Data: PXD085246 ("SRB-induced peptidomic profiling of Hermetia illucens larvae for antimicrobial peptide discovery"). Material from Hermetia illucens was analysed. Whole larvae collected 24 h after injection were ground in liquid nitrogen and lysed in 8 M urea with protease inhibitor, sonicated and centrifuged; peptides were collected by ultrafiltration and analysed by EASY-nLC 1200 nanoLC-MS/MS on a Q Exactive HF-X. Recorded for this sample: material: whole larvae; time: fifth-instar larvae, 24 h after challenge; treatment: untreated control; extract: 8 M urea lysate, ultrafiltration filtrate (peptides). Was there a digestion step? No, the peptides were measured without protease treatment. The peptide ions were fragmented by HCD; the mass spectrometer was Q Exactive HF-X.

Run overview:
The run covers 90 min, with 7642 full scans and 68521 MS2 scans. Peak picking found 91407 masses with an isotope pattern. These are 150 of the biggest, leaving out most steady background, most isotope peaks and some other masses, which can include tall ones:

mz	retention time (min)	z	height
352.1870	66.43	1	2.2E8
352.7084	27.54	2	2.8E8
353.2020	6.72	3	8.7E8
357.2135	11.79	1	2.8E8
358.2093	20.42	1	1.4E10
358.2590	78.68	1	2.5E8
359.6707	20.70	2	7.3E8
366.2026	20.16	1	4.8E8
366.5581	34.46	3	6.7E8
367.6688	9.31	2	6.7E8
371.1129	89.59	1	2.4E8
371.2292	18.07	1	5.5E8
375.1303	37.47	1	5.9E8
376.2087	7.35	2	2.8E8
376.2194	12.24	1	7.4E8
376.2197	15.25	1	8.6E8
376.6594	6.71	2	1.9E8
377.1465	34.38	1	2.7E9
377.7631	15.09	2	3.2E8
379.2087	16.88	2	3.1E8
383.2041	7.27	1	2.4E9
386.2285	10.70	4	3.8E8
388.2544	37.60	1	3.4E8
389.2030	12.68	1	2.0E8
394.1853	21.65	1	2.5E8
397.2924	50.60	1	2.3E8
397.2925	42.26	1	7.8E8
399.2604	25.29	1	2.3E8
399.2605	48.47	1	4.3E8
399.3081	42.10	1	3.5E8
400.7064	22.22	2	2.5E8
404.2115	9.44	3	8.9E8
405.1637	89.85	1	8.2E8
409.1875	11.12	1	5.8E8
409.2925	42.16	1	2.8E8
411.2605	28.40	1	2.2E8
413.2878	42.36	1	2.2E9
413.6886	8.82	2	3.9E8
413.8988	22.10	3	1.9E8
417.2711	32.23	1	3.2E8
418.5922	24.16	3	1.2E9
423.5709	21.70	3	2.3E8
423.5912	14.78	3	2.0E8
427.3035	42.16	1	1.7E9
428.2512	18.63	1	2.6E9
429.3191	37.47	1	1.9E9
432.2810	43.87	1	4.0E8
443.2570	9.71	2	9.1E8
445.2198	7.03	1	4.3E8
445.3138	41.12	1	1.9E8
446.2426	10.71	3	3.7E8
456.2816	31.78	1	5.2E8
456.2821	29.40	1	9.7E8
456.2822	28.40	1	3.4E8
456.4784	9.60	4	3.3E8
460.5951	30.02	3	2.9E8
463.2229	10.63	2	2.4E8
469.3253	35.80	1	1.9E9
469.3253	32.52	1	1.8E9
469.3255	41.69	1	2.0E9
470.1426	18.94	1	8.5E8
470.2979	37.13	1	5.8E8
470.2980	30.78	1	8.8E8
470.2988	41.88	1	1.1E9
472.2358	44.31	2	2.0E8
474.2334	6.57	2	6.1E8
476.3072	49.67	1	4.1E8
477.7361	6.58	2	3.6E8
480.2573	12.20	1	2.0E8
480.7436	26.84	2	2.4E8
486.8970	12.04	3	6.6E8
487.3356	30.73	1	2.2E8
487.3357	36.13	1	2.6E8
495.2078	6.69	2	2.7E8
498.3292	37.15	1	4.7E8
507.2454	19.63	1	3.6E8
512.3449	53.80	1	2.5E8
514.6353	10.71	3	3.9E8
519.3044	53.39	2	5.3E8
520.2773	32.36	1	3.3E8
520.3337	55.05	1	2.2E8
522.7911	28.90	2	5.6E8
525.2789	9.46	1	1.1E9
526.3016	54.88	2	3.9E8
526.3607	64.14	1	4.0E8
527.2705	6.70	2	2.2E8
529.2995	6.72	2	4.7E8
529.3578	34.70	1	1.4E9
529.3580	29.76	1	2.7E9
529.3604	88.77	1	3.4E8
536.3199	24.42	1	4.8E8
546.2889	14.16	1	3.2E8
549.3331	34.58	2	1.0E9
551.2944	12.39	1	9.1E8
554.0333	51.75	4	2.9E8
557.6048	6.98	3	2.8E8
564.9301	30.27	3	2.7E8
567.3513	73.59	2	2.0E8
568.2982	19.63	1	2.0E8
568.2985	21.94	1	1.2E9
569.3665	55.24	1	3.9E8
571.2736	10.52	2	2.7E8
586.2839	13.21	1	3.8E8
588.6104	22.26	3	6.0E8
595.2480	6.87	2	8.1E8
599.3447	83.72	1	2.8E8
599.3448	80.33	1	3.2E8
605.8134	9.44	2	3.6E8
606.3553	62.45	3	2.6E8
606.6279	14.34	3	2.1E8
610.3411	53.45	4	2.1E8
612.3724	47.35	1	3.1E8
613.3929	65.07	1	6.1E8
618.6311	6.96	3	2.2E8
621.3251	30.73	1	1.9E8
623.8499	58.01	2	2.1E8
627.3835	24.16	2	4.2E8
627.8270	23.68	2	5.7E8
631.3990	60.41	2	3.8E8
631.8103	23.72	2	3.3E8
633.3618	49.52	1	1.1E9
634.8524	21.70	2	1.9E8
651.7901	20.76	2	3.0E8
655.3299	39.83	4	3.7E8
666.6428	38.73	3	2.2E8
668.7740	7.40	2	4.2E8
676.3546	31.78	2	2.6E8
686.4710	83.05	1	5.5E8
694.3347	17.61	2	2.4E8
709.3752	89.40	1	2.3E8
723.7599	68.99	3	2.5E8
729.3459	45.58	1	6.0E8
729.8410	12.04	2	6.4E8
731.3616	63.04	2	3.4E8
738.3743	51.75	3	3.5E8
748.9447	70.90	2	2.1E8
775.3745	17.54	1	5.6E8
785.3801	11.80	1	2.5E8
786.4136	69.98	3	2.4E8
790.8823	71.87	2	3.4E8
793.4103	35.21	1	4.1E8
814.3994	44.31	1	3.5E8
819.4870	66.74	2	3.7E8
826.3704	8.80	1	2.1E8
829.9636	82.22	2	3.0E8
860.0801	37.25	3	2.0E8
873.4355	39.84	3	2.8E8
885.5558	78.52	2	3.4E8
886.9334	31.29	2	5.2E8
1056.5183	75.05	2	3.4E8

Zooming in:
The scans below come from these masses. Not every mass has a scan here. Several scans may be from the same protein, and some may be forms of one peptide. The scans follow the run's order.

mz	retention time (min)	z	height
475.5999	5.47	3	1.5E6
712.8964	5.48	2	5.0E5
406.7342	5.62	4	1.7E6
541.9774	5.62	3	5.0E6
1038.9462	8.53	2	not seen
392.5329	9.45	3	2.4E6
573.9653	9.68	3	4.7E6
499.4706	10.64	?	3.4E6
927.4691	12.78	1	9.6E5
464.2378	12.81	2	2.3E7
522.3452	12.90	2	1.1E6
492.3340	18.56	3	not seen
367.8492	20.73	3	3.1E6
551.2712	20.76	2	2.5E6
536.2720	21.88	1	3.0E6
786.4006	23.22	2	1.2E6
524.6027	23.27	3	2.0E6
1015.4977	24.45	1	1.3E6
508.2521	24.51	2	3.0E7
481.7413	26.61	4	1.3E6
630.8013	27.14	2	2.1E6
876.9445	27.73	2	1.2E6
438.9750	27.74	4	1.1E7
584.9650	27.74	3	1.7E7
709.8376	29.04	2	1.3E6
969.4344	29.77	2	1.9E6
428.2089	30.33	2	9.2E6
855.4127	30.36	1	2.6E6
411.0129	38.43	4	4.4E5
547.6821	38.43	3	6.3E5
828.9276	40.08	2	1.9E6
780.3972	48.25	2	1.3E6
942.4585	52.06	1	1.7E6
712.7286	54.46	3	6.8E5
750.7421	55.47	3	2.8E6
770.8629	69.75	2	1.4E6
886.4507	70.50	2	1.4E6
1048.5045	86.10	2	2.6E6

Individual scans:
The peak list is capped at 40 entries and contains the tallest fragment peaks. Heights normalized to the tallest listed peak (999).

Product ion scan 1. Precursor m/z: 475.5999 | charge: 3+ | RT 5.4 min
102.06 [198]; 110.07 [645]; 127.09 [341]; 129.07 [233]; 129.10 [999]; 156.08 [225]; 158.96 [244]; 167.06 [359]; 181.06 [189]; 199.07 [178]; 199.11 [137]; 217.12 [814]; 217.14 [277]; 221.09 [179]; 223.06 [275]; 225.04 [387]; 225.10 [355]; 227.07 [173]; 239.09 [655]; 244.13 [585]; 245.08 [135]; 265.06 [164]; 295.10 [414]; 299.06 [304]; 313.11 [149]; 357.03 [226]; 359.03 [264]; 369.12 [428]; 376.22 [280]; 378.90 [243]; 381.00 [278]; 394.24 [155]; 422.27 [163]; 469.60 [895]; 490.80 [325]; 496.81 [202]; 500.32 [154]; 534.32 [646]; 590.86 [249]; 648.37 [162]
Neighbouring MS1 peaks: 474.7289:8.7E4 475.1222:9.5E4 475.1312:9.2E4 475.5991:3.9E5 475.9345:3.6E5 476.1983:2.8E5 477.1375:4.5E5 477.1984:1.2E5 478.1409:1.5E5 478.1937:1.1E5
First choice: EDLSHSKKKKPAG
Conf.: near certain
Not ruled out: none close
Source protein: Uncharacterized protein (HERILL_LOCUS4622, A0A7R8UIK5)
Assignments:
102.06,a1+
110.07,imm(H)
129.07,y2-H2O+
227.07,b2-H2O+
244.13,y3+
245.08,b2+
394.24,y11+++
422.27,y8++
469.60,precursor-H2O+++
490.80,y9++
500.32,y5+
534.32,y10++
590.86,y11++
648.37,y12++

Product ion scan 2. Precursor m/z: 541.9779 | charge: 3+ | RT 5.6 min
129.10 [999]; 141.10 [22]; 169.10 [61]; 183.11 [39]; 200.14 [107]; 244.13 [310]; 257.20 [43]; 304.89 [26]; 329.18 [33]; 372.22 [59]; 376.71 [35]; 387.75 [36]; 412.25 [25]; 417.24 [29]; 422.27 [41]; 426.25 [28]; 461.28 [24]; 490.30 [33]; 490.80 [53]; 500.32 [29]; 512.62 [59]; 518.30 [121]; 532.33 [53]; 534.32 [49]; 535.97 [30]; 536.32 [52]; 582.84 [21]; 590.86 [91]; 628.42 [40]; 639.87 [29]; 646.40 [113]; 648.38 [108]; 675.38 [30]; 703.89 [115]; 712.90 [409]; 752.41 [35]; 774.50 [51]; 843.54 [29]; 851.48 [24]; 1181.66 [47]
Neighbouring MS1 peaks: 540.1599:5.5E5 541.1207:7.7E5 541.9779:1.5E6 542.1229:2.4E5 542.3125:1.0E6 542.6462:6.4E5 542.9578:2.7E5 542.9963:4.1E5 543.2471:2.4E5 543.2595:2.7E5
Against scan 1, this peptide measures about 199.13 Da heavier. Recurring here: that scan's y3+, y5+, y8++, y9++, y10++, y11++ and y12++.
First choice: AKEDLSHSKKKKPAG
Conf.: near certain
Not ruled out: none close
Source protein: Uncharacterized protein (HERILL_LOCUS4622, A0A7R8UIK5)
Assignments:
141.10,int PA-CO
169.10,int PA
183.11,b2-NH3+
200.14,b2+
244.13,y3+
257.20,int KK
329.18,b3+
372.22,y4+
422.27,y8++
490.80,y9++
500.32,y5+
518.30,y14+++
534.32,y10++
535.97,precursor-H2O+++
590.86,y11++
628.42,y6+
648.38,y12++
703.89,y13-H2O++
712.90,y13++
843.54,y8+

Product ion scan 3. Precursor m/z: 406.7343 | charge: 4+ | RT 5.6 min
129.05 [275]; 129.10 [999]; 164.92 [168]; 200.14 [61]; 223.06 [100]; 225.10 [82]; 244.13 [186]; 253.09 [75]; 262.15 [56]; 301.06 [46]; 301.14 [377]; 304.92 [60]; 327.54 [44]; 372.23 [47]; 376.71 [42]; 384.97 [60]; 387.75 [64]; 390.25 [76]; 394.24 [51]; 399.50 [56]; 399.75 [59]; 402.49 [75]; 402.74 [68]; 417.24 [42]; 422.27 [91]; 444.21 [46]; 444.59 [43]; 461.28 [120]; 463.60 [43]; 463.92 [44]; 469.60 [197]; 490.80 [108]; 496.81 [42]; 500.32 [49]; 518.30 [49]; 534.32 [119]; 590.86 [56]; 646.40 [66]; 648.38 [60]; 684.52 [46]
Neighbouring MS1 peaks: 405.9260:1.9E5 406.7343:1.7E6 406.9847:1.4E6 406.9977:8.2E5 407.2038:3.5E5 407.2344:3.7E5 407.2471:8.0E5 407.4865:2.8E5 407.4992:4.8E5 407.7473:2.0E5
Same neutral mass as scan 2, at another charge and at about the same time. The peaks in common include that scan's y4+, y5+, y8++, y9++, y10++, y11++, y12++ and y14+++.
First choice: AKEDLSHSKKKKPAG
Conf.: near certain
Not ruled out: none close
Source protein: Uncharacterized protein (HERILL_LOCUS4622, A0A7R8UIK5)
Assignments:
200.14,b2+
244.13,y3+
327.54,y9+++
372.23,y4+
394.24,y11+++
422.27,y8++
444.21,b4+
490.80,y9++
500.32,y5+
518.30,y14+++
534.32,y10++
590.86,y11++
648.38,y12++

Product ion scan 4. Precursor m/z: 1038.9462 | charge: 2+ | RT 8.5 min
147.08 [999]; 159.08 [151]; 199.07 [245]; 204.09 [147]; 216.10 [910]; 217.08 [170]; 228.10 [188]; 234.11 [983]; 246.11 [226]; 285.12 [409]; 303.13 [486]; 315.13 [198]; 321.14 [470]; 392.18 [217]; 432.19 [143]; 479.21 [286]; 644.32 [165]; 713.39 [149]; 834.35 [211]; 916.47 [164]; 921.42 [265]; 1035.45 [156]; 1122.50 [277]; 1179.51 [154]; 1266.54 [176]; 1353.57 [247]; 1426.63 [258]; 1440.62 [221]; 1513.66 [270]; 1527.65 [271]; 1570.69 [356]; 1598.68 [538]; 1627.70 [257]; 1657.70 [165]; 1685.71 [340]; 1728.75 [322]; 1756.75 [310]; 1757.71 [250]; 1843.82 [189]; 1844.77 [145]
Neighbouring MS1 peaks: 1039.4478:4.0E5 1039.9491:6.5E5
First choice: SQSFNSGGRGGSGSSSSASASSQ
Conf.: near certain
Not ruled out: none close
Source protein: Uncharacterized protein (HERILL_LOCUS5160, A0A7R8UJN7)
Assignments:
147.08,y1+
159.08,int SA
199.07,b2-NH3+
216.10,b2+
217.08,y2-NH3+
228.10,int SSA-H2O
234.11,y2+
246.11,int SSA
285.12,b3-H2O+
303.13,b3+
321.14,y3+
392.18,y4+
432.19,b4-H2O+
479.21,y5+
834.35,b19-H2O++
921.42,b9+
1035.45,b11+
1122.50,b12+
1179.51,b13+
1266.54,b14+
1353.57,b15+
1426.63,y17+
1440.62,b16+
1513.66,y18+
1527.65,b17+
1570.69,a18+
1598.68,b18+
1627.70,y19+
1685.71,b19+
1728.75,a20+
1756.75,b20+
1757.71,y20-NH3+
1843.82,b21+
1844.77,y21-NH3+

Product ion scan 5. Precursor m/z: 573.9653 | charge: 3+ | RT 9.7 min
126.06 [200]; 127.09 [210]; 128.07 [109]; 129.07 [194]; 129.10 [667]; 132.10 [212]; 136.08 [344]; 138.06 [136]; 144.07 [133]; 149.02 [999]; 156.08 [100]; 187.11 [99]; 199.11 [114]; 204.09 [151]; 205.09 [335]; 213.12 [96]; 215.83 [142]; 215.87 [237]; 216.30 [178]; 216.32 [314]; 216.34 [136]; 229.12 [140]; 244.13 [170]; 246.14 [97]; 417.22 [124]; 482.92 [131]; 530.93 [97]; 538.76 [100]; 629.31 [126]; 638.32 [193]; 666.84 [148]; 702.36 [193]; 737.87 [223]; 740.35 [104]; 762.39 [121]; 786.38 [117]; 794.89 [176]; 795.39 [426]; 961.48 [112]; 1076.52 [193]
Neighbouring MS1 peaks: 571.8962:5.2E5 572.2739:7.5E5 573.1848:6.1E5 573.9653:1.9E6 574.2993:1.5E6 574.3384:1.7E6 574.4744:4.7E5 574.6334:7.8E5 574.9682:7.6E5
First choice: YKRGQEAQDKAGAANL
Conf.: near certain
Not ruled out: none close
Source protein: Transferrin (HERILL_LOCUS13031, A0A7R8Z016)
Assignments:
132.10,y1+
136.08,imm(Y)
229.12,y2-NH3+
246.14,y2+
417.22,b7++
538.76,b9++
638.32,b11++
666.84,b12++
702.36,b13++
737.87,b14++
762.39,b6+
786.38,b15-NH3++
794.89,b15++
961.48,b8+
1076.52,b9+

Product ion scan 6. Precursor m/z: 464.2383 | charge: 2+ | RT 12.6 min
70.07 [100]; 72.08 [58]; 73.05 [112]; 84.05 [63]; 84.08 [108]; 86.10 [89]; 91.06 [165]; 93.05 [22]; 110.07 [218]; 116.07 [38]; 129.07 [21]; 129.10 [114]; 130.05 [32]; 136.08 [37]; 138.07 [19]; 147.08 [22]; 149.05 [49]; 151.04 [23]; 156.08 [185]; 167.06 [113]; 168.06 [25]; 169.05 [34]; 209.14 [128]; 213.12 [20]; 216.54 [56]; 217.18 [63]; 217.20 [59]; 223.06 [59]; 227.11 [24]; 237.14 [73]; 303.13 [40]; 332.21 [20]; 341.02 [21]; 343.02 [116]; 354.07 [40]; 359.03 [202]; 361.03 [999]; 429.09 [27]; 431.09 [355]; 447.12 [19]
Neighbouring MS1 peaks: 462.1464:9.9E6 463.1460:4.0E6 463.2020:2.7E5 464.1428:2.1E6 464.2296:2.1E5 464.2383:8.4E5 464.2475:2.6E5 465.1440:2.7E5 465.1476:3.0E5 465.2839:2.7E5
First choice: HVLTYSAH
Conf.: likely
Not ruled out: none close
Source protein: Cuticle protein (HERILL_LOCUS2536, A0A7R8UEH8), if the peptide is right
Assignments:
72.08,imm(V)
86.10,imm(L/I)
110.07,imm(H)
136.08,imm(Y)
138.07,y1-H2O+
156.08,y1+
209.14,a2+
227.11,y2+
237.14,b2+
332.21,b3-H2O+

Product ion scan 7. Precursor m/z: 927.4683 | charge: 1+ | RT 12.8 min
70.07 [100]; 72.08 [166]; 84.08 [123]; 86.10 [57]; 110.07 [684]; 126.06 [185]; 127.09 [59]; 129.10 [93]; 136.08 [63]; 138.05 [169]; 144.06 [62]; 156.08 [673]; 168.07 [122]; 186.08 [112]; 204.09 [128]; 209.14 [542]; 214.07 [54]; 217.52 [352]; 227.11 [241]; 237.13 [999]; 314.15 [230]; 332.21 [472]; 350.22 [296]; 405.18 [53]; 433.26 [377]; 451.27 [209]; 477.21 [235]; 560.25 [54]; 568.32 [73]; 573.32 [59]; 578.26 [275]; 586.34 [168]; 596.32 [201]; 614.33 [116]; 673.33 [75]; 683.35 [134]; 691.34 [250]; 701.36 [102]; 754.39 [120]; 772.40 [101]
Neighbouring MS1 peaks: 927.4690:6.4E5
First choice: HVLTYSAH
Conf.: near certain
Not ruled out: none close
Source protein: Cuticle protein (HERILL_LOCUS2536, A0A7R8UEH8)
Assignments:
72.08,imm(V)
86.10,imm(L/I)
110.07,imm(H)
136.08,imm(Y)
156.08,y1+
209.14,a2+
227.11,y2+
237.13,b2+
314.15,y3+
350.22,b3+
433.26,b4-H2O+
451.27,b4+
477.21,y4+
560.25,y5-H2O+
578.26,y5+
586.34,a5+
596.32,b5-H2O+
614.33,b5+
673.33,y6-H2O+
683.35,b6-H2O+
691.34,y6+
701.36,b6+
754.39,b7-H2O+
772.40,b7+

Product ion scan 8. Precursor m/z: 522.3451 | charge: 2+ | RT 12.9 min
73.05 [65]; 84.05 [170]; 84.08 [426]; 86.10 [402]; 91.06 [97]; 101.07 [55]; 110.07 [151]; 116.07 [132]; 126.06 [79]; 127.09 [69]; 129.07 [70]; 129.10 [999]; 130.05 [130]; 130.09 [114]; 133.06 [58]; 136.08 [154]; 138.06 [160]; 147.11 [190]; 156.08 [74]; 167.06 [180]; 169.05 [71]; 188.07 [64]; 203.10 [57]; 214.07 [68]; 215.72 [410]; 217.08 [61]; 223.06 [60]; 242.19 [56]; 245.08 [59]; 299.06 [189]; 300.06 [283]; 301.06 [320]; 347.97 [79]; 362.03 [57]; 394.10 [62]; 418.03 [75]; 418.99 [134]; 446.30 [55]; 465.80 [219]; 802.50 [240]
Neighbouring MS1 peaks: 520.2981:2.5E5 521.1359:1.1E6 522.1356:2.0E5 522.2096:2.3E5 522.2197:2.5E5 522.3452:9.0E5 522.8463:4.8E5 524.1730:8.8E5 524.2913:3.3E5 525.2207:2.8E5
First choice: IKEKVVSLK
Conf.: near certain
Not ruled out: none close
Source protein: Transaldolase (HERILL_LOCUS9876, A0A7R8YVT2)
Assignments:
84.05,imm(E-H2O)
84.08,imm(K-NH3)
86.10,imm(L/I)
129.10,y1-H2O+
130.09,y1-NH3+
147.11,y1+
242.19,b2+
446.30,y4+
465.80,y8++
802.50,y7+

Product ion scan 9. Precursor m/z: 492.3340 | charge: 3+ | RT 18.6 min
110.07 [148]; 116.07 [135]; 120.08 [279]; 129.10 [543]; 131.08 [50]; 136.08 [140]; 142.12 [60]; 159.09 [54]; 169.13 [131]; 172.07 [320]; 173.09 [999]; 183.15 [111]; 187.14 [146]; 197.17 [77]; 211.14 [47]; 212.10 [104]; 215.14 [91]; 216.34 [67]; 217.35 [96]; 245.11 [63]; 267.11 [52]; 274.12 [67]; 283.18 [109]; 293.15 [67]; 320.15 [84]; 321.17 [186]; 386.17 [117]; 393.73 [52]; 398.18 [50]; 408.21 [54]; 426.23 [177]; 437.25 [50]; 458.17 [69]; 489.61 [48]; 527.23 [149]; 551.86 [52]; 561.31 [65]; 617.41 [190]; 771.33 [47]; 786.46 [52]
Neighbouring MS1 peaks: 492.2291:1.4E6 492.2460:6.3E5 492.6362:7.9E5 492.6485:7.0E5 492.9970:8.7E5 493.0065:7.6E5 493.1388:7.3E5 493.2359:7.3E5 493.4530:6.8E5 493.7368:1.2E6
First choice: KIPITKLKKHGVL
Conf.: toss-up
Not ruled out: none close
Source protein: Transferrin (HERILL_LOCUS13031, A0A7R8Z016), if the peptide is right
Assignments:
110.07,imm(H)
617.41,y11++

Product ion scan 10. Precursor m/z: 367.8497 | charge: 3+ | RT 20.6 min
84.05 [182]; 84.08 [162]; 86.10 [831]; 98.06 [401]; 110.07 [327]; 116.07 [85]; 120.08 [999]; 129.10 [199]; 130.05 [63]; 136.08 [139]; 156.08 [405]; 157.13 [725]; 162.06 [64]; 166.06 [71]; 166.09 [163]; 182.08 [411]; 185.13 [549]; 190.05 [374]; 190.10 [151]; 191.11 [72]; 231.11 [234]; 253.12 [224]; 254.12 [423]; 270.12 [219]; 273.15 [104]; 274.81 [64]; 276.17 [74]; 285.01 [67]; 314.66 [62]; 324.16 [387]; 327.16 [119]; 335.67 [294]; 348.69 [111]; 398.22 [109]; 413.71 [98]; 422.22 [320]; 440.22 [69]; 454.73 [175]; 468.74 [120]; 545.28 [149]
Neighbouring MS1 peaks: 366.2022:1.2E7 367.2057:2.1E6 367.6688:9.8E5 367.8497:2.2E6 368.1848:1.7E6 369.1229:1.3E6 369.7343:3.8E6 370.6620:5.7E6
First choice: (-17.03)-QFGGRRHGGF
Conf.: very likely
Not ruled out: none close
Source protein: Uncharacterized protein (HERILL_LOCUS5160, A0A7R8UJN7)
Assignments:
84.05,a1+
110.07,imm(H)
120.08,imm(F)
166.09,y1+
231.11,a2+
413.71,y8-NH3++
422.22,y8++
440.22,b8++
468.74,b9++

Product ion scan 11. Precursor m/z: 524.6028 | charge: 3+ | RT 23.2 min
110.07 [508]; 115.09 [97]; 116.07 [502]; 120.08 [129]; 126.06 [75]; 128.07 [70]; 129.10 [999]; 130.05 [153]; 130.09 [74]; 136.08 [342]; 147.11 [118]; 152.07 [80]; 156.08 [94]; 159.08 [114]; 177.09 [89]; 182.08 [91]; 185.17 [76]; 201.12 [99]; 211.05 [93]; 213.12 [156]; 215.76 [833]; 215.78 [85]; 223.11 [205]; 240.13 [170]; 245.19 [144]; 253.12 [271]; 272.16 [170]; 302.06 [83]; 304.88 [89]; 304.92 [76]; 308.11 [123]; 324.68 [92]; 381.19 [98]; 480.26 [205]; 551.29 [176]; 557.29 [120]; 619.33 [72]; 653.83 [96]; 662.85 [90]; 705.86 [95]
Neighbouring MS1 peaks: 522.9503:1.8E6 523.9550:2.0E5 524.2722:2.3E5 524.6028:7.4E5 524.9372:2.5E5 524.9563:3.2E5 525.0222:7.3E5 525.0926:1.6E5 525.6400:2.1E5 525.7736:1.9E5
First choice: GSVHVAPLPGHANSAAS
Conf.: very likely
Not ruled out: none close
Source protein: Cuticle protein (HERILL_LOCUS2536, A0A7R8UEH8)
Assignments:
110.07,imm(H)
159.08,y2-H2O+
177.09,y2+
324.68,b7++
381.19,b4+
480.26,b5+
551.29,b6+
619.33,b13++
662.85,b14++
705.86,y15-NH3++

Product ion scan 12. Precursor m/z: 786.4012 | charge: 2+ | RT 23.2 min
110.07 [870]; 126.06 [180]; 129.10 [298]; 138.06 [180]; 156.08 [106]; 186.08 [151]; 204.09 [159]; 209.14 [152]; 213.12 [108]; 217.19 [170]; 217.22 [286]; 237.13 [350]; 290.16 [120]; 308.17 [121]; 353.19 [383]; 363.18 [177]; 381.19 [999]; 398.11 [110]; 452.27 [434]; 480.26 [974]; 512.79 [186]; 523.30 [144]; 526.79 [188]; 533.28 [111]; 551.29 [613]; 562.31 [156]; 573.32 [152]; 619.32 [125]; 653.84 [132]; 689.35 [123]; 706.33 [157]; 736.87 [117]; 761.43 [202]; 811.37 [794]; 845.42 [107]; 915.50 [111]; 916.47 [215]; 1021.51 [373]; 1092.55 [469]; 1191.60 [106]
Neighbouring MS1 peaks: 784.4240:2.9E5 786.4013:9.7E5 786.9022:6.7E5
The same neutral mass as scan 11, at another charge and at about the same time. Recurring here: that scan's b4+, b5+, b6+ and b13++.
First choice: GSVHVAPLPGHANSAAS
Conf.: near certain
Not ruled out: none close
Source protein: Cuticle protein (HERILL_LOCUS2536, A0A7R8UEH8)
Assignments:
110.07,imm(H)
209.14,int VH-CO
237.13,int VH
308.17,int HVA
353.19,a4+
363.18,b4-H2O+
381.19,b4+
480.26,b5+
523.30,a6+
526.79,b11++
533.28,b6-H2O+
551.29,b6+
562.31,b12++
573.32,int PLPGHA
619.32,b13++
653.84,b14-H2O++
689.35,b15-H2O++
761.43,b8+
811.37,y9+
915.50,b10+
1021.51,y11+
1092.55,y12+
1191.60,y13+

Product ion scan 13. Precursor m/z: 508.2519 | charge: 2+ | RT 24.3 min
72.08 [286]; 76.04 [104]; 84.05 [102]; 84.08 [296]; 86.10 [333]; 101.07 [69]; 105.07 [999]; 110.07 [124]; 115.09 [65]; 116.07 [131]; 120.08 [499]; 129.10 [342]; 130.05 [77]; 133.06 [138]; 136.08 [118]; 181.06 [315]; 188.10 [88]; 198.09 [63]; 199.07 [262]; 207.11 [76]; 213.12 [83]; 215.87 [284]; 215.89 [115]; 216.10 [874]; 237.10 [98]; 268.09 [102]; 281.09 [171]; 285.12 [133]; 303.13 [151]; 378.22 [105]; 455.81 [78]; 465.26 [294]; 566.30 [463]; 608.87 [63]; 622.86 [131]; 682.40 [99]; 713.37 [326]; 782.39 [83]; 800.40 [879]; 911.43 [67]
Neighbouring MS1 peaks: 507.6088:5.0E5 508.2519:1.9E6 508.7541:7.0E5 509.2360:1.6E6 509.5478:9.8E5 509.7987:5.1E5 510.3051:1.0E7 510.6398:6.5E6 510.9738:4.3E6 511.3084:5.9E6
First choice: SQSFTSGFR-(-0.98)
Conf.: near certain
Not ruled out: none close
Source protein: Uncharacterized protein (HERILL_LOCUS5160, A0A7R8UJN7)
Assignments:
84.05,imm(Q-NH3)
101.07,imm(Q)
120.08,imm(F)
188.10,a2+
198.09,b2-H2O+
199.07,b2-NH3+
216.10,b2+
285.12,b3-H2O+
303.13,b3+
378.22,y3+
465.26,y4+
566.30,y5+
713.37,y6+
782.39,y7-H2O+
800.40,y7+
911.43,y8-NH3+

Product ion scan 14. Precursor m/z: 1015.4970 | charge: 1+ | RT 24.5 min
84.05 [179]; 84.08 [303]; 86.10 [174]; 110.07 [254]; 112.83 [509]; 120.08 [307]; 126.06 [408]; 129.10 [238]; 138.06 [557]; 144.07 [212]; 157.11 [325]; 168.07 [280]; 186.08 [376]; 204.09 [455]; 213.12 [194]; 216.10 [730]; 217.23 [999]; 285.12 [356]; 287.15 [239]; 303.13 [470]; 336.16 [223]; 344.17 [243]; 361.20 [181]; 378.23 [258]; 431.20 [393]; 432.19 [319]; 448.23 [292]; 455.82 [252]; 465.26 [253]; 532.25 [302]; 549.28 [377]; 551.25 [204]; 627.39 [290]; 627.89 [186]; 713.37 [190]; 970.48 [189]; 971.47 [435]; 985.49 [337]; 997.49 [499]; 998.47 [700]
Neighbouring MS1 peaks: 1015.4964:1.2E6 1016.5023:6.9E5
The same neutral mass as scan 13, at another charge and at about the same time. The peaks in common include scan 13's b2+, b3+, y3+, y4+ and y6+.
First choice: SQSFTSGFR-(-0.98)
Conf.: near certain
Not ruled out: none close
Source protein: Uncharacterized protein (HERILL_LOCUS5160, A0A7R8UJN7)
Assignments:
84.05,imm(Q-NH3)
120.08,imm(F)
216.10,b2+
303.13,b3+
336.16,int SFT
378.23,y3+
432.19,b4-H2O+
448.23,y4-NH3+
465.26,y4+
549.28,y5-NH3+
551.25,b5+
713.37,y6+
997.49,precursor-H2O+
998.47,precursor-NH3+

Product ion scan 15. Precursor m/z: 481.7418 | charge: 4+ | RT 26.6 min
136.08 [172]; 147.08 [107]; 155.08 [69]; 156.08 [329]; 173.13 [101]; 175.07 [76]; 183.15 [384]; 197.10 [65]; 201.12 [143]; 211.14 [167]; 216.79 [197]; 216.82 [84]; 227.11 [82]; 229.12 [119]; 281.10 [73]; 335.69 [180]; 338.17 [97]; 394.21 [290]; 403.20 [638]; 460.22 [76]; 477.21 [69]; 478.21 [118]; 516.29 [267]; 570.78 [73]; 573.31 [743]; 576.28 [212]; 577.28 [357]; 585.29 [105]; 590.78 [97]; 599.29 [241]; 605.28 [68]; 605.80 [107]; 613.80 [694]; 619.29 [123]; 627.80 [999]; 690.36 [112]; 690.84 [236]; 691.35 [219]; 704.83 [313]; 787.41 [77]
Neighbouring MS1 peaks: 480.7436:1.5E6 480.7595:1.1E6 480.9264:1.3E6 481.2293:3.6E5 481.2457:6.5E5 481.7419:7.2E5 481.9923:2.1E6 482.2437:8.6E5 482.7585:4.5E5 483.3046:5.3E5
First choice: (-17.03)-QFGGRRHGGFGGGPGLGRGGG
Conf.: very likely
Not ruled out: none close
Source protein: Uncharacterized protein (HERILL_LOCUS5160, A0A7R8UJN7)
Assignments:
155.08,int GP
335.69,y8++
403.20,y5+
460.22,b9-NH3++
516.29,y6+
573.31,y7+
590.78,b12-NH3++
599.29,b12++
619.29,b13-NH3++
627.80,b13++
704.83,b15++

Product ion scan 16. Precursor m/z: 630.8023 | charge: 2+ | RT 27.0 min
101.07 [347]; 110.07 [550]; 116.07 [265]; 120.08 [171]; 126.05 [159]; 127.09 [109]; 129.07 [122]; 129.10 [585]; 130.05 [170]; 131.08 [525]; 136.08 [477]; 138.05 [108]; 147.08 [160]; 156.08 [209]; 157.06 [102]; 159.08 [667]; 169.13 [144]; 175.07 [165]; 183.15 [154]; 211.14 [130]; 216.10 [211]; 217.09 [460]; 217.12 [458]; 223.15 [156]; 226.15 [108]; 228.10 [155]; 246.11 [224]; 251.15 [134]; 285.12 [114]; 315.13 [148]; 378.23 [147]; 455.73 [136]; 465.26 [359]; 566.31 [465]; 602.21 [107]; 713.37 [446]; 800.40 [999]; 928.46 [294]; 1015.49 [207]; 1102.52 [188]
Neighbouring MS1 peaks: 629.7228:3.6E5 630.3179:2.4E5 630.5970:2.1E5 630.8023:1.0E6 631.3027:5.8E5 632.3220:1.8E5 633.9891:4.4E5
Relative to scan 14, this peptide measures about 245.10 Da heavier. Recurring here: scan 14's y3+, y4+ and y6+.
First choice: SASSQSFTSGFR-(-0.98)
Conf.: near certain
Not ruled out: none close
Source protein: Uncharacterized protein (HERILL_LOCUS5160, A0A7R8UJN7)
Assignments:
101.07,imm(Q)
120.08,imm(F)
131.08,a2+
147.08,int SS-CO
157.06,int SS-H2O
159.08,b2+
175.07,int SS
216.10,int SQ
228.10,b3-H2O+
246.11,b3+
315.13,b4-H2O+
378.23,y3+
455.73,y8-H2O++
465.26,y4+
566.31,y5+
713.37,y6+
800.40,y7+
928.46,y8+
1015.49,y9+
1102.52,y10+

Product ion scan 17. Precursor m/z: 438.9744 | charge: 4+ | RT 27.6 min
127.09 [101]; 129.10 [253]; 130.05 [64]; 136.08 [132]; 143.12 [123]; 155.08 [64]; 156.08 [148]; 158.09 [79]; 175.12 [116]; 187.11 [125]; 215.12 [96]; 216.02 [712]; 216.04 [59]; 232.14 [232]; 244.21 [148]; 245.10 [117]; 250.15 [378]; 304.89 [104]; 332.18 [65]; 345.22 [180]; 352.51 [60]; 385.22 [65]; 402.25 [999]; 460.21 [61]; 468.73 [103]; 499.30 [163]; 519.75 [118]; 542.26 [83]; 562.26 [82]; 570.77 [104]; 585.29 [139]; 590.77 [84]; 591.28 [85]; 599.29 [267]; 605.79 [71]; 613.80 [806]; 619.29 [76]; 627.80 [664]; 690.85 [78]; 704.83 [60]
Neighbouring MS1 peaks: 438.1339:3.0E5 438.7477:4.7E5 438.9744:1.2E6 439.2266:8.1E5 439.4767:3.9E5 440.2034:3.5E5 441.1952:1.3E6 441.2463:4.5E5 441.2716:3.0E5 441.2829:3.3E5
Relative to scan 15, this peptide measures about 171.07 Da lighter. The peaks in common include that scan's b12++, b13++ and b15++. Shifted by that mass, divided by the ion's charge: that scan's y5+ to 232.14 (y2+ here), y6+ to 345.22 (y3+ here), y7+ to 402.25 (y4+ here), y8++ to 250.15 (y5++ here).
First choice: (-17.03)-QFGGRRHGGFGGGPGLGR
Conf.: near certain
Not ruled out: none close
Source protein: Uncharacterized protein (HERILL_LOCUS5160, A0A7R8UJN7)
Assignments:
127.09,int GP-CO
155.08,int GP
158.09,y1-NH3+
175.12,y1+
215.12,y2-NH3+
232.14,y2+
250.15,y5++
345.22,y3+
385.22,y4-NH3+
402.25,y4+
460.21,b9-NH3++
468.73,b9++
499.30,y5+
542.26,b10++
562.26,b11-NH3++
570.77,b11++
590.77,b12-NH3++
591.28,b12-NH3++ M+1
599.29,b12++
619.29,b13-NH3++
627.80,b13++
704.83,b15++

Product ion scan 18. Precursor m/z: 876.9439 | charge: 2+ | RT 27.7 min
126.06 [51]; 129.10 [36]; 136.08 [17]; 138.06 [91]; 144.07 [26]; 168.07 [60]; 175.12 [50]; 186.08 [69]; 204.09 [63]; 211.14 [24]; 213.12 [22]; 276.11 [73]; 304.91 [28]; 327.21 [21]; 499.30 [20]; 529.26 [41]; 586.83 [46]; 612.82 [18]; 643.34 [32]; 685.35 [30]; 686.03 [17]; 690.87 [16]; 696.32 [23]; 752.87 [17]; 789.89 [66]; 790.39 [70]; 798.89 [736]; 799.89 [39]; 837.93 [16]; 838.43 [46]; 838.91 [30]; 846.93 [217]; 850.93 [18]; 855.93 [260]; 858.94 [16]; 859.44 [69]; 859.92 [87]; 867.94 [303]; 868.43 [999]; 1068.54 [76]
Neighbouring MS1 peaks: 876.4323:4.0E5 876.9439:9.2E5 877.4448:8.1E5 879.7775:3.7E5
First choice: (-17.03)-QFGGRRHGGFGGGPGLGR
Conf.: very likely
Not ruled out: none close
Source protein: Uncharacterized protein (HERILL_LOCUS5160, A0A7R8UJN7)
Assignments:
175.12,y1+
499.30,y5+
529.26,b5+
612.82,y13++
685.35,b6+
690.87,y14++
696.32,b15-NH3++
752.87,b16-NH3++
789.89,b17++
790.39,b17++ M+1
867.94,precursor-H2O++
868.43,precursor-NH3++
1068.54,y12+

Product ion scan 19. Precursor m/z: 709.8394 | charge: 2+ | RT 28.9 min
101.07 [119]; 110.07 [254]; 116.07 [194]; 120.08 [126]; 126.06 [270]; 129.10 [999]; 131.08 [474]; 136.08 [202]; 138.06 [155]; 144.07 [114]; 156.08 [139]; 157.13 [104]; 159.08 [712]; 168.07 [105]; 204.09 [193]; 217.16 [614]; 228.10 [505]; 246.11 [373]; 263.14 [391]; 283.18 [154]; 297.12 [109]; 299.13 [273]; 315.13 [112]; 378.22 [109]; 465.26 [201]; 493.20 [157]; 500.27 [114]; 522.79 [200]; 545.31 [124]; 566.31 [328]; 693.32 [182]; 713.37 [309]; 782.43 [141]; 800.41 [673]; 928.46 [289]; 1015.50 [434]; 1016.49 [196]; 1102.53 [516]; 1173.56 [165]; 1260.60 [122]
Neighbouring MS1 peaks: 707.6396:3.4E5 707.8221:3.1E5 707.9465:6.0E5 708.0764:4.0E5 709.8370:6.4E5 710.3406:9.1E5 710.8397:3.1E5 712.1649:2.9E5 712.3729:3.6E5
Relative to scan 16, this peptide measures about 158.07 Da heavier. Shared peaks include scan 16's y3+, y4+, y5+, y6+, y7+, y8+, y9+ and y10+.
First choice: SASASSQSFTSGFR-(-0.98)
Conf.: near certain
Not ruled out: none close
Source protein: Uncharacterized protein (HERILL_LOCUS5160, A0A7R8UJN7)
Assignments:
101.07,imm(Q)
120.08,imm(F)
131.08,a2+
159.08,b2+
228.10,b3-H2O+
246.11,b3+
299.13,b4-H2O+
378.22,y3+
465.26,y4+
566.31,y5+
713.37,y6+
800.41,y7+
928.46,y8+
1015.50,y9+
1102.53,y10+
1173.56,y11+
1260.60,y12+

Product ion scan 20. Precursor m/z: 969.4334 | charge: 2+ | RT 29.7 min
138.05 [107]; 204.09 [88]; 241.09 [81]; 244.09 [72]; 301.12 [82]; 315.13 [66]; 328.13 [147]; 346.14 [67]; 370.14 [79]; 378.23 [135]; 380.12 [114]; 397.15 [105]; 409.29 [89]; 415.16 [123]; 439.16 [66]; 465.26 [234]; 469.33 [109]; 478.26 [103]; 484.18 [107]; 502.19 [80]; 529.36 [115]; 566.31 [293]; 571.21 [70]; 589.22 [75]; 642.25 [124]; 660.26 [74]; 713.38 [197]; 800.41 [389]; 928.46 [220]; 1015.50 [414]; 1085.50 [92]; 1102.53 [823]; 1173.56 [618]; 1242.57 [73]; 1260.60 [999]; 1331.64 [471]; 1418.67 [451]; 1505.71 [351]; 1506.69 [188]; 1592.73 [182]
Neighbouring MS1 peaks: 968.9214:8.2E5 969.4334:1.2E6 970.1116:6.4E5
Relative to scan 19, this peptide measures about 519.19 Da heavier. Shared peaks include that scan's y5+, y6+, y7+, y8+, y9+, y10+, y11+ and y12+.
First choice: GGSGSSSSASASSQSFTSGFR-(-0.98)
Conf.: near certain
Not ruled out: none close
Source protein: Uncharacterized protein (HERILL_LOCUS5160, A0A7R8UJN7)
Assignments:
241.09,b4-H2O+
328.13,b5-H2O+
346.14,b5+
378.23,y3+
415.16,b6-H2O+
465.26,y4+
502.19,b7-H2O+
566.31,y5+
589.22,b8-H2O+
660.26,b9-H2O+
713.38,y6+
800.41,y7+
928.46,y8+
1015.50,y9+
1085.50,y10-NH3+
1102.53,y10+
1173.56,y11+
1260.60,y12+
1331.64,y13+
1418.67,y14+
1505.71,y15+
1592.73,y16+

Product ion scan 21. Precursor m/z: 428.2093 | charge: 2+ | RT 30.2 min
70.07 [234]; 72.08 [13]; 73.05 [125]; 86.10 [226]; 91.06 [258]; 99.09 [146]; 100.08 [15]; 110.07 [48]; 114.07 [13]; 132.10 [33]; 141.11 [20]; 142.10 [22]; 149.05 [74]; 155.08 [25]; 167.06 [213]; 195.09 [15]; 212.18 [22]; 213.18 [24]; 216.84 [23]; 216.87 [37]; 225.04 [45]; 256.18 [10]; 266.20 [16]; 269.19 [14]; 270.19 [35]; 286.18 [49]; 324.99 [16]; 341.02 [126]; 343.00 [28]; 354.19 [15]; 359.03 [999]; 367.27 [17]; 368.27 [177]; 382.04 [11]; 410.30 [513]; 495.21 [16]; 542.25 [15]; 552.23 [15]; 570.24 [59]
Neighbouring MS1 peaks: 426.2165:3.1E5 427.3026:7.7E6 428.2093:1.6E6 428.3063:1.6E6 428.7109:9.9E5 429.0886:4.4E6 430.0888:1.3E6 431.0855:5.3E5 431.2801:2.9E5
First choice: HGGFGGGPGL
Conf.: very likely
Not ruled out: none close
Source protein: Uncharacterized protein (HERILL_LOCUS5160, A0A7R8UJN7)
Assignments:
70.07,imm(P)
86.10,imm(L/I)
110.07,imm(H)
132.10,y1+
195.09,b2+
286.18,y3+
495.21,b6-H2O+
542.25,a7+
552.23,b7-H2O+
570.24,b7+

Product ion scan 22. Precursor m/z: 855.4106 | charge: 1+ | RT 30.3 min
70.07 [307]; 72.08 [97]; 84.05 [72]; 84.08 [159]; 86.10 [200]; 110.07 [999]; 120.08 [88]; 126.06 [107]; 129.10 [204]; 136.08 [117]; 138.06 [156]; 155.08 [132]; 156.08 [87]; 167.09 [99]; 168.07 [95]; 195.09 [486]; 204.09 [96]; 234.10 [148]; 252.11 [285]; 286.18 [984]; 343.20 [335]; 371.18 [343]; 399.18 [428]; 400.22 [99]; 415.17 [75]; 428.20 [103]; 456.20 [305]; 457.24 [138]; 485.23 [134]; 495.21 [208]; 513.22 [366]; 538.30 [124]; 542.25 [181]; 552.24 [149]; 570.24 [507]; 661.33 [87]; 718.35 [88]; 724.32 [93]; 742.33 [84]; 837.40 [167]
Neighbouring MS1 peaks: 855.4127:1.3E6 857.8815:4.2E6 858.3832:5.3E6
Same neutral mass as scan 21, in a different charge state and at about the same time. The peaks in common include scan 21's b2+, b7+ and y3+.
First choice: HGGFGGGPGL
Conf.: near certain
Not ruled out: none close
Source protein: Uncharacterized protein (HERILL_LOCUS5160, A0A7R8UJN7)
Assignments:
70.07,imm(P)
86.10,imm(L/I)
110.07,imm(H)
120.08,imm(F)
155.08,int GP
167.09,a2+
195.09,b2+
252.11,b3+
286.18,y3+
343.20,y4+
371.18,a4+
399.18,b4+
400.22,y5+
428.20,a5+
456.20,b5+
457.24,y6+
485.23,a6+
495.21,b6-H2O+
513.22,b6+
542.25,a7+
552.24,b7-H2O+
570.24,b7+
661.33,y8+
718.35,y9+
724.32,b9+
837.40,precursor-H2O+

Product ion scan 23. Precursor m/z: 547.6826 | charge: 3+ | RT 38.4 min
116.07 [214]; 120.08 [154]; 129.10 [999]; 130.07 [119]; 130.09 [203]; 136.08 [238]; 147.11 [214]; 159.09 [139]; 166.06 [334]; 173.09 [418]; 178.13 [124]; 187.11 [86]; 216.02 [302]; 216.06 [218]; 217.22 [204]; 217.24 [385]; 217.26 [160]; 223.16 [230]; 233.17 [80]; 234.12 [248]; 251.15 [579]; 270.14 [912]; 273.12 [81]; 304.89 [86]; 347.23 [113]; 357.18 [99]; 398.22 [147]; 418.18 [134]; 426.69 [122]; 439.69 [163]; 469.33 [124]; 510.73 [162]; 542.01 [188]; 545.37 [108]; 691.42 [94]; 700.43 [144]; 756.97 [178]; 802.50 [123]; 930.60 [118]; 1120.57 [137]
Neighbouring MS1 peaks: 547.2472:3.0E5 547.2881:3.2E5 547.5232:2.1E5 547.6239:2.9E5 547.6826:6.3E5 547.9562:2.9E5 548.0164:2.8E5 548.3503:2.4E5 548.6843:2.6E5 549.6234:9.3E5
First choice: KLENLIKEKVVSLK
Conf.: near certain
Not ruled out: none close
Source protein: Transaldolase (HERILL_LOCUS9876, A0A7R8YVT2)
Assignments:
129.10,y1-H2O+
130.09,y1-NH3+
147.11,y1+
347.23,y3+
542.01,precursor-NH3+++
545.37,y5+
691.42,b12++
700.43,y12++
756.97,y13++
802.50,y7+
930.60,y8+

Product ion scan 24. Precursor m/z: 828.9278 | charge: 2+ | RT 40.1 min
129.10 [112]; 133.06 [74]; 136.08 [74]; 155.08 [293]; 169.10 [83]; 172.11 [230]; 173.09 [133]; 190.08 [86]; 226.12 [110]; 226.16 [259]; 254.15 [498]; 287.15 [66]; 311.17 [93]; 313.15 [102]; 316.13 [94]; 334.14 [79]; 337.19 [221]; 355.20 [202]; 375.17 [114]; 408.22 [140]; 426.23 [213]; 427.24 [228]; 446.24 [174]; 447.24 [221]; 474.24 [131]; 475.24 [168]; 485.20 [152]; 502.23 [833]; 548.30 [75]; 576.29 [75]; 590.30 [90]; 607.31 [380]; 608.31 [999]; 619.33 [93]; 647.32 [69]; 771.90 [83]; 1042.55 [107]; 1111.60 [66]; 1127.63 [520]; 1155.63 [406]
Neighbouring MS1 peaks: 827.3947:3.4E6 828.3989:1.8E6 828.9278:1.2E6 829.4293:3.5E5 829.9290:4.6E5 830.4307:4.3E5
First choice: FRPQGQGGLTIPAGSGN
Conf.: very likely
Not ruled out: none close
Source protein: Kazal-like domain-containing protein (HERILL_LOCUS6581, A0A7R8UN95)
Assignments:
133.06,y1+
190.08,y2+
226.12,int PAG
287.15,b2-NH3+
313.15,int PAGS
316.13,y4-H2O+
334.14,y4+
485.20,y6-NH3+
502.23,y6+
1042.55,b10+
1127.63,a11+
1155.63,b11+

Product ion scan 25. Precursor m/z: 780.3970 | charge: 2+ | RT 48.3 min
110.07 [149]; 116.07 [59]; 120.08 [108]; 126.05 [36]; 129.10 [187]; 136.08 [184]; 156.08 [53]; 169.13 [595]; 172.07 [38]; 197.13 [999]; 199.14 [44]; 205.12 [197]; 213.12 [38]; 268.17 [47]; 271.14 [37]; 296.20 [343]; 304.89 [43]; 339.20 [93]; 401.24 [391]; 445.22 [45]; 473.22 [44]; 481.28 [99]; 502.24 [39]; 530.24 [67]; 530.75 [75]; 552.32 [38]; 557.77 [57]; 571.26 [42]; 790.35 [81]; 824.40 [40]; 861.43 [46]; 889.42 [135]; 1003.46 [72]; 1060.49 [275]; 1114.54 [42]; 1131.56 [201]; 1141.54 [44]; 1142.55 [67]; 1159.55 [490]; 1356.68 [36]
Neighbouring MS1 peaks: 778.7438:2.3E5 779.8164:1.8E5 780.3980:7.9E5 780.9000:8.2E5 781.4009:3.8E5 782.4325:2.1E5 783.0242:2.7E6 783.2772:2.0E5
First choice: YTAHGPYVNGVPVVS
Conf.: near certain
Not ruled out: none close
Source protein: Cuticle protein (HERILL_LOCUS2536, A0A7R8UEH8)
Assignments:
110.07,imm(H)
136.08,imm(Y)
169.13,int VP-CO
172.07,int NG
197.13,int VP
199.14,int VV
205.12,y2+
271.14,int VNG
296.20,int VPV
401.24,y4+
445.22,b8++
473.22,b4+
502.24,b9++
530.24,b5+
530.75,b10++
790.35,b7+
861.43,a8+
889.42,b8+
1003.46,b9+
1060.49,b10+
1131.56,a11+
1141.54,b11-H2O+
1159.55,b11+

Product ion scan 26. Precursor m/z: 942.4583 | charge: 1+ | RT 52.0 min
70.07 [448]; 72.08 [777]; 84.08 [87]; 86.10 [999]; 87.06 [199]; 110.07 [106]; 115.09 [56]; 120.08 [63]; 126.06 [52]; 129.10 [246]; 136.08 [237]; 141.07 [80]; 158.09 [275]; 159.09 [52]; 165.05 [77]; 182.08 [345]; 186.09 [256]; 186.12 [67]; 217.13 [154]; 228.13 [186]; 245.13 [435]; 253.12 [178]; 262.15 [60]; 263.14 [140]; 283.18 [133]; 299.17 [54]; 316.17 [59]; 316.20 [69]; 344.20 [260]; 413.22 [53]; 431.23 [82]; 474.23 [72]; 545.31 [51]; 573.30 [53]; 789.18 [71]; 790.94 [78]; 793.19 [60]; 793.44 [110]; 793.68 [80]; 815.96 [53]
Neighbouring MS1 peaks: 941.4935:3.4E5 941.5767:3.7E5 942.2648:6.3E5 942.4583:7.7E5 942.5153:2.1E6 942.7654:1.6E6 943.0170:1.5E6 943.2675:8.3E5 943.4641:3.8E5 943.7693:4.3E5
First choice: SAAPFVSTY
Conf.: very likely
Not ruled out: none close
Source protein: Cuticle protein (HERILL_LOCUS2536, A0A7R8UEH8)
Assignments:
70.07,imm(P)
72.08,imm(V)
120.08,imm(F)
136.08,imm(Y)
182.08,y1+
316.17,int APF
344.20,int PFV
431.23,int PFVS
474.23,b5+
545.31,a6+
573.30,b6+

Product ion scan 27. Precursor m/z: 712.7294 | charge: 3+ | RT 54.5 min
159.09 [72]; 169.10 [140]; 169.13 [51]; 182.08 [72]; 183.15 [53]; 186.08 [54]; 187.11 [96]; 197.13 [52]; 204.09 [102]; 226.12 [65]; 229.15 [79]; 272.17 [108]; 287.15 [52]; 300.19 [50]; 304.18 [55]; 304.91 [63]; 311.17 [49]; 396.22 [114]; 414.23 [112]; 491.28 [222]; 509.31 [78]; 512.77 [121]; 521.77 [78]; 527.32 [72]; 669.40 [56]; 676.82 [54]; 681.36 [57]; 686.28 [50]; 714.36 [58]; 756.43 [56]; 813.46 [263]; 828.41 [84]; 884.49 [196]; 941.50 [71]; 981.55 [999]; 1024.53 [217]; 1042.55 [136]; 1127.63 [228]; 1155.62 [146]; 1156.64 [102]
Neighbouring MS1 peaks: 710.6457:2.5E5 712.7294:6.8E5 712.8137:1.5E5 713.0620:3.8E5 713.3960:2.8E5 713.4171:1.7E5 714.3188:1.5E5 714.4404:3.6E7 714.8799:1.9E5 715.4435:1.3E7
Against scan 24, the neutral mass is about 479.33 Da heavier. The peaks in common include scan 24's b10+ and b11+. Moved by the same mass: scan 24's y2+ to 669.40 (y6+ here), y4+ to 813.46 (y8+ here), y6+ to 981.55 (y10+ here).
First choice: FRPQGQGGLTIPAGSGNIIPR
Conf.: near certain
Not ruled out: none close
Source protein: Kazal-like domain-containing protein (HERILL_LOCUS6581, A0A7R8UN95)
Assignments:
169.10,int PA
226.12,int PQ
272.17,y2+
287.15,b2-NH3+
304.18,b2+
491.28,y10++
512.77,b10-H2O++
521.77,b10++
669.40,y6+
714.36,b6+
756.43,y7+
813.46,y8+
828.41,b8+
884.49,y9+
941.50,b9+
981.55,y10+
1024.53,b10-H2O+
1042.55,b10+
1127.63,a11+
1155.62,b11+

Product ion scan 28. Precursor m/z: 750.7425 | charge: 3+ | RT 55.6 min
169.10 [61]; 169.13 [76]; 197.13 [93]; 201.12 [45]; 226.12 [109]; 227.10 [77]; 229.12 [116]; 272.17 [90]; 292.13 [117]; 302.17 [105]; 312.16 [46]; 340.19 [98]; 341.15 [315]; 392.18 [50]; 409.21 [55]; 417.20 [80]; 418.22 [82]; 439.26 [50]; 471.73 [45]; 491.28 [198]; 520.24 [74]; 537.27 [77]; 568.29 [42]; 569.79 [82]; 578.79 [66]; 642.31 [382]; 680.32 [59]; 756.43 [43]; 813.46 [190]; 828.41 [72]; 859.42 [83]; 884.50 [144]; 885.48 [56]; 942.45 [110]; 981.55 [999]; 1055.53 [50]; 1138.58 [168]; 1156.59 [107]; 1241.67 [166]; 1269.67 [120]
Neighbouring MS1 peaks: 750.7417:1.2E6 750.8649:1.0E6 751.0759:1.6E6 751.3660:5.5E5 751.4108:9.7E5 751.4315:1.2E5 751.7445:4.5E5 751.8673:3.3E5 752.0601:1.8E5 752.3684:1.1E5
Relative to scan 27, the neutral mass is about 114.04 Da heavier. Shared peaks include that scan's y2+, y7+, y8+, y9+, y10+ and y10++. Moved by the same mass: that scan's b2+ to 418.22 (b3+ here), b6+ to 828.41 (b7+ here), b8+ to 942.45 (b9+ here), b9+ to 1055.53 (b10+ here), b10+ to 1156.59 (b11+ here).
First choice: NFRPQGQGGLTIPAGSGNIIPR
Conf.: very likely
Not ruled out: none close
Source protein: Kazal-like domain-containing protein (HERILL_LOCUS6581, A0A7R8UN95)
Assignments:
169.10,int PA
226.12,int PQ
272.17,y2+
418.22,b3+
471.73,b9++
491.28,y10++
569.79,b11-H2O++
578.79,b11++
756.43,y7+
813.46,y8+
828.41,b7+
884.50,y9+
942.45,b9+
981.55,y10+
1055.53,b10+
1138.58,b11-H2O+
1156.59,b11+
1241.67,a12+
1269.67,b12+

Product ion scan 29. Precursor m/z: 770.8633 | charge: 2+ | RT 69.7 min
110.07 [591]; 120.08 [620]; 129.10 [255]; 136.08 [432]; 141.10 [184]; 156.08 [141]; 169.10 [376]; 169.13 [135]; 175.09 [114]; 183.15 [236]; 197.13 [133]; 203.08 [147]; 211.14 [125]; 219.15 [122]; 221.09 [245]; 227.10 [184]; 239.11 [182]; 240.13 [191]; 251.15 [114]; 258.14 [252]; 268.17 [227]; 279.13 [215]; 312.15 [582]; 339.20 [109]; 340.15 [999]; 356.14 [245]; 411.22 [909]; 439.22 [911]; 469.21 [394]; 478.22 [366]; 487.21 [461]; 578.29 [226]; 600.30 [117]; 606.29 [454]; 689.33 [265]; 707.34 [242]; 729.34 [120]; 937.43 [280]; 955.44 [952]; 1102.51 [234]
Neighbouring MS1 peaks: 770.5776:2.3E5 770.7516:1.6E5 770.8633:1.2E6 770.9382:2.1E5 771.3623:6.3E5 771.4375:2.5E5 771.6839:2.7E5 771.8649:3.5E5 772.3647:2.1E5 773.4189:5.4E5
First choice: (-17.03)-QDIVFPEELHTTE
Conf.: near certain
Not ruled out: none close
Source protein: Uncharacterized protein (HERILL_LOCUS13418, A0A7R8V178)
Assignments:
110.07,imm(H)
120.08,imm(F)
227.10,int PE
239.11,int HT
251.15,int LH
312.15,a3+
340.15,b3+
356.14,int PEE
411.22,a4+
439.22,b4+
469.21,y8-H2O++
478.22,y8++
487.21,y4+
600.30,y5+
606.29,int PEELH
707.34,int PEELHT
729.34,y6+
937.43,y8-H2O+
955.44,y8+
1102.51,y9+

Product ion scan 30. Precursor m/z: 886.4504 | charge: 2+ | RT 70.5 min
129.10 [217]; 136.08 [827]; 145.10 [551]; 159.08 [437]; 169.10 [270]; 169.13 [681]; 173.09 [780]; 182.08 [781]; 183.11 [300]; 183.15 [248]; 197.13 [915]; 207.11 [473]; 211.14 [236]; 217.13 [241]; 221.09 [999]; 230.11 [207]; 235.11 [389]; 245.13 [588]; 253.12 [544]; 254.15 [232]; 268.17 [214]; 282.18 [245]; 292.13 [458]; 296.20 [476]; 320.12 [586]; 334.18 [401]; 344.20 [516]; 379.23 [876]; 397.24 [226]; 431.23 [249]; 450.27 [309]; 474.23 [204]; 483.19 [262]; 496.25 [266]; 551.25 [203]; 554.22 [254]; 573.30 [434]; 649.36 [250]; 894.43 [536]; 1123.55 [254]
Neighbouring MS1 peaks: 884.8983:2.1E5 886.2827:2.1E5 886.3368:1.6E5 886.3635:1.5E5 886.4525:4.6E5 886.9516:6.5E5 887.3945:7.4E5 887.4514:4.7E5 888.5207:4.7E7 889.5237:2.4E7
Relative to scan 26, the neutral mass is about 829.44 Da heavier. Recurring here: that scan's b5+, b6+ and y1+.
First choice: SAAPFVSTYGAAPVVTAY
Conf.: very likely
Not ruled out: none close
Source protein: Cuticle protein (HERILL_LOCUS2536, A0A7R8UEH8)
Assignments:
136.08,imm(Y)
159.08,b2+
182.08,y1+
230.11,b3+
235.11,y2-H2O+
253.12,y2+
268.17,int APV
292.13,int YGA
296.20,int PVV
334.18,int FVS
344.20,int PFV
397.24,int PVVT
431.23,int PFVS
474.23,b5+
573.30,b6+
649.36,y6+
1123.55,b12+

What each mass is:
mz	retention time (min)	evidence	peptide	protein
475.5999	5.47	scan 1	EDLSHSKKKKPAG	Uncharacterized protein (A0A7R8UIK5)
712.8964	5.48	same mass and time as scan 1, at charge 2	EDLSHSKKKKPAG	Uncharacterized protein (A0A7R8UIK5)
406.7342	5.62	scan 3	AKEDLSHSKKKKPAG	Uncharacterized protein (A0A7R8UIK5)
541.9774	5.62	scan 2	AKEDLSHSKKKKPAG	Uncharacterized protein (A0A7R8UIK5)
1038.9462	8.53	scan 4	SQSFNSGGRGGSGSSSSASASSQ	Uncharacterized protein (A0A7R8UJN7)
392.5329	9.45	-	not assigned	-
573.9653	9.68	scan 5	YKRGQEAQDKAGAANL	Transferrin (A0A7R8Z016)
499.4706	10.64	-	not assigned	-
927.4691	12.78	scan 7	HVLTYSAH	Cuticle protein (A0A7R8UEH8)
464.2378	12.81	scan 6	HVLTYSAH (uncertain)	Cuticle protein (A0A7R8UEH8), if the peptide is right
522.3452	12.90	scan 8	IKEKVVSLK	Transaldolase (A0A7R8YVT2)
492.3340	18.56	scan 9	KIPITKLKKHGVL (uncertain)	Transferrin (A0A7R8Z016), if the peptide is right
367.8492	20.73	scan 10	(-17.03)-QFGGRRHGGF	Uncharacterized protein (A0A7R8UJN7)
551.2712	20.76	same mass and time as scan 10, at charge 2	(-17.03)-QFGGRRHGGF	Uncharacterized protein (A0A7R8UJN7)
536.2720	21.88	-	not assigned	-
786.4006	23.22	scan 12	GSVHVAPLPGHANSAAS	Cuticle protein (A0A7R8UEH8)
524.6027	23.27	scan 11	GSVHVAPLPGHANSAAS	Cuticle protein (A0A7R8UEH8)
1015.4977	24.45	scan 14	SQSFTSGFR-(-0.98)	Uncharacterized protein (A0A7R8UJN7)
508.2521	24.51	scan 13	SQSFTSGFR-(-0.98)	Uncharacterized protein (A0A7R8UJN7)
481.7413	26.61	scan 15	(-17.03)-QFGGRRHGGFGGGPGLGRGGG	Uncharacterized protein (A0A7R8UJN7)
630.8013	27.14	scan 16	SASSQSFTSGFR-(-0.98)	Uncharacterized protein (A0A7R8UJN7)
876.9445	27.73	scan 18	(-17.03)-QFGGRRHGGFGGGPGLGR	Uncharacterized protein (A0A7R8UJN7)
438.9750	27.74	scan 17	(-17.03)-QFGGRRHGGFGGGPGLGR	Uncharacterized protein (A0A7R8UJN7)
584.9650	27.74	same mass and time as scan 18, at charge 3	(-17.03)-QFGGRRHGGFGGGPGLGR	Uncharacterized protein (A0A7R8UJN7)
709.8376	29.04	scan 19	SASASSQSFTSGFR-(-0.98)	Uncharacterized protein (A0A7R8UJN7)
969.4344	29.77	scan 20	GGSGSSSSASASSQSFTSGFR-(-0.98)	Uncharacterized protein (A0A7R8UJN7)
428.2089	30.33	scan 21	HGGFGGGPGL	Uncharacterized protein (A0A7R8UJN7)
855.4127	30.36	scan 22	HGGFGGGPGL	Uncharacterized protein (A0A7R8UJN7)
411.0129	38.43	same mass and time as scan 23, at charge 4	KLENLIKEKVVSLK	Transaldolase (A0A7R8YVT2)
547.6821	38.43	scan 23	KLENLIKEKVVSLK	Transaldolase (A0A7R8YVT2)
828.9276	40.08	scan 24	FRPQGQGGLTIPAGSGN	Kazal-like domain-containing protein (A0A7R8UN95)
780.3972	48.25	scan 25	YTAHGPYVNGVPVVS	Cuticle protein (A0A7R8UEH8)
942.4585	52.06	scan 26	SAAPFVSTY	Cuticle protein (A0A7R8UEH8)
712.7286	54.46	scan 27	FRPQGQGGLTIPAGSGNIIPR	Kazal-like domain-containing protein (A0A7R8UN95)
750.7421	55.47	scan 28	NFRPQGQGGLTIPAGSGNIIPR	Kazal-like domain-containing protein (A0A7R8UN95)
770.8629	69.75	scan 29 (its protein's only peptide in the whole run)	(-17.03)-QDIVFPEELHTTE	Uncharacterized protein (A0A7R8V178) (rests on one peptide)
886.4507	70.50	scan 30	SAAPFVSTYGAAPVVTAY	Cuticle protein (A0A7R8UEH8)
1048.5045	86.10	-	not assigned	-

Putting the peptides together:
- Scans 1, 2 and 3: 2 peptides of Uncharacterized protein (HERILL_LOCUS4622, A0A7R8UIK5). These scans cover residues 430-444 of its 453 residues.
- Scans 4, 10, 13, 14, 15, 16, 17, 18, 19, 20, 21 and 22: 9 peptides of Uncharacterized protein (HERILL_LOCUS5160, A0A7R8UJN7). These scans cover residues 22-42 and 54-83 of its 84 residues.
- Scans 7, 11, 12, 25, 26 and 30: 5 peptides of Cuticle protein (HERILL_LOCUS2536, A0A7R8UEH8). These scans cover residues 19-26, 32-46, 49-66 and 108-124 of its 134 residues. Scan 6 may belong here too.
- Scans 8 and 23: 2 peptides of Transaldolase (HERILL_LOCUS9876, A0A7R8YVT2). These scans cover residues 321-334 of its 334 residues.
- Scans 24, 27 and 28: 3 peptides of Kazal-like domain-containing protein (HERILL_LOCUS6581, A0A7R8UN95). These scans cover residues 70-91 of its 167 residues.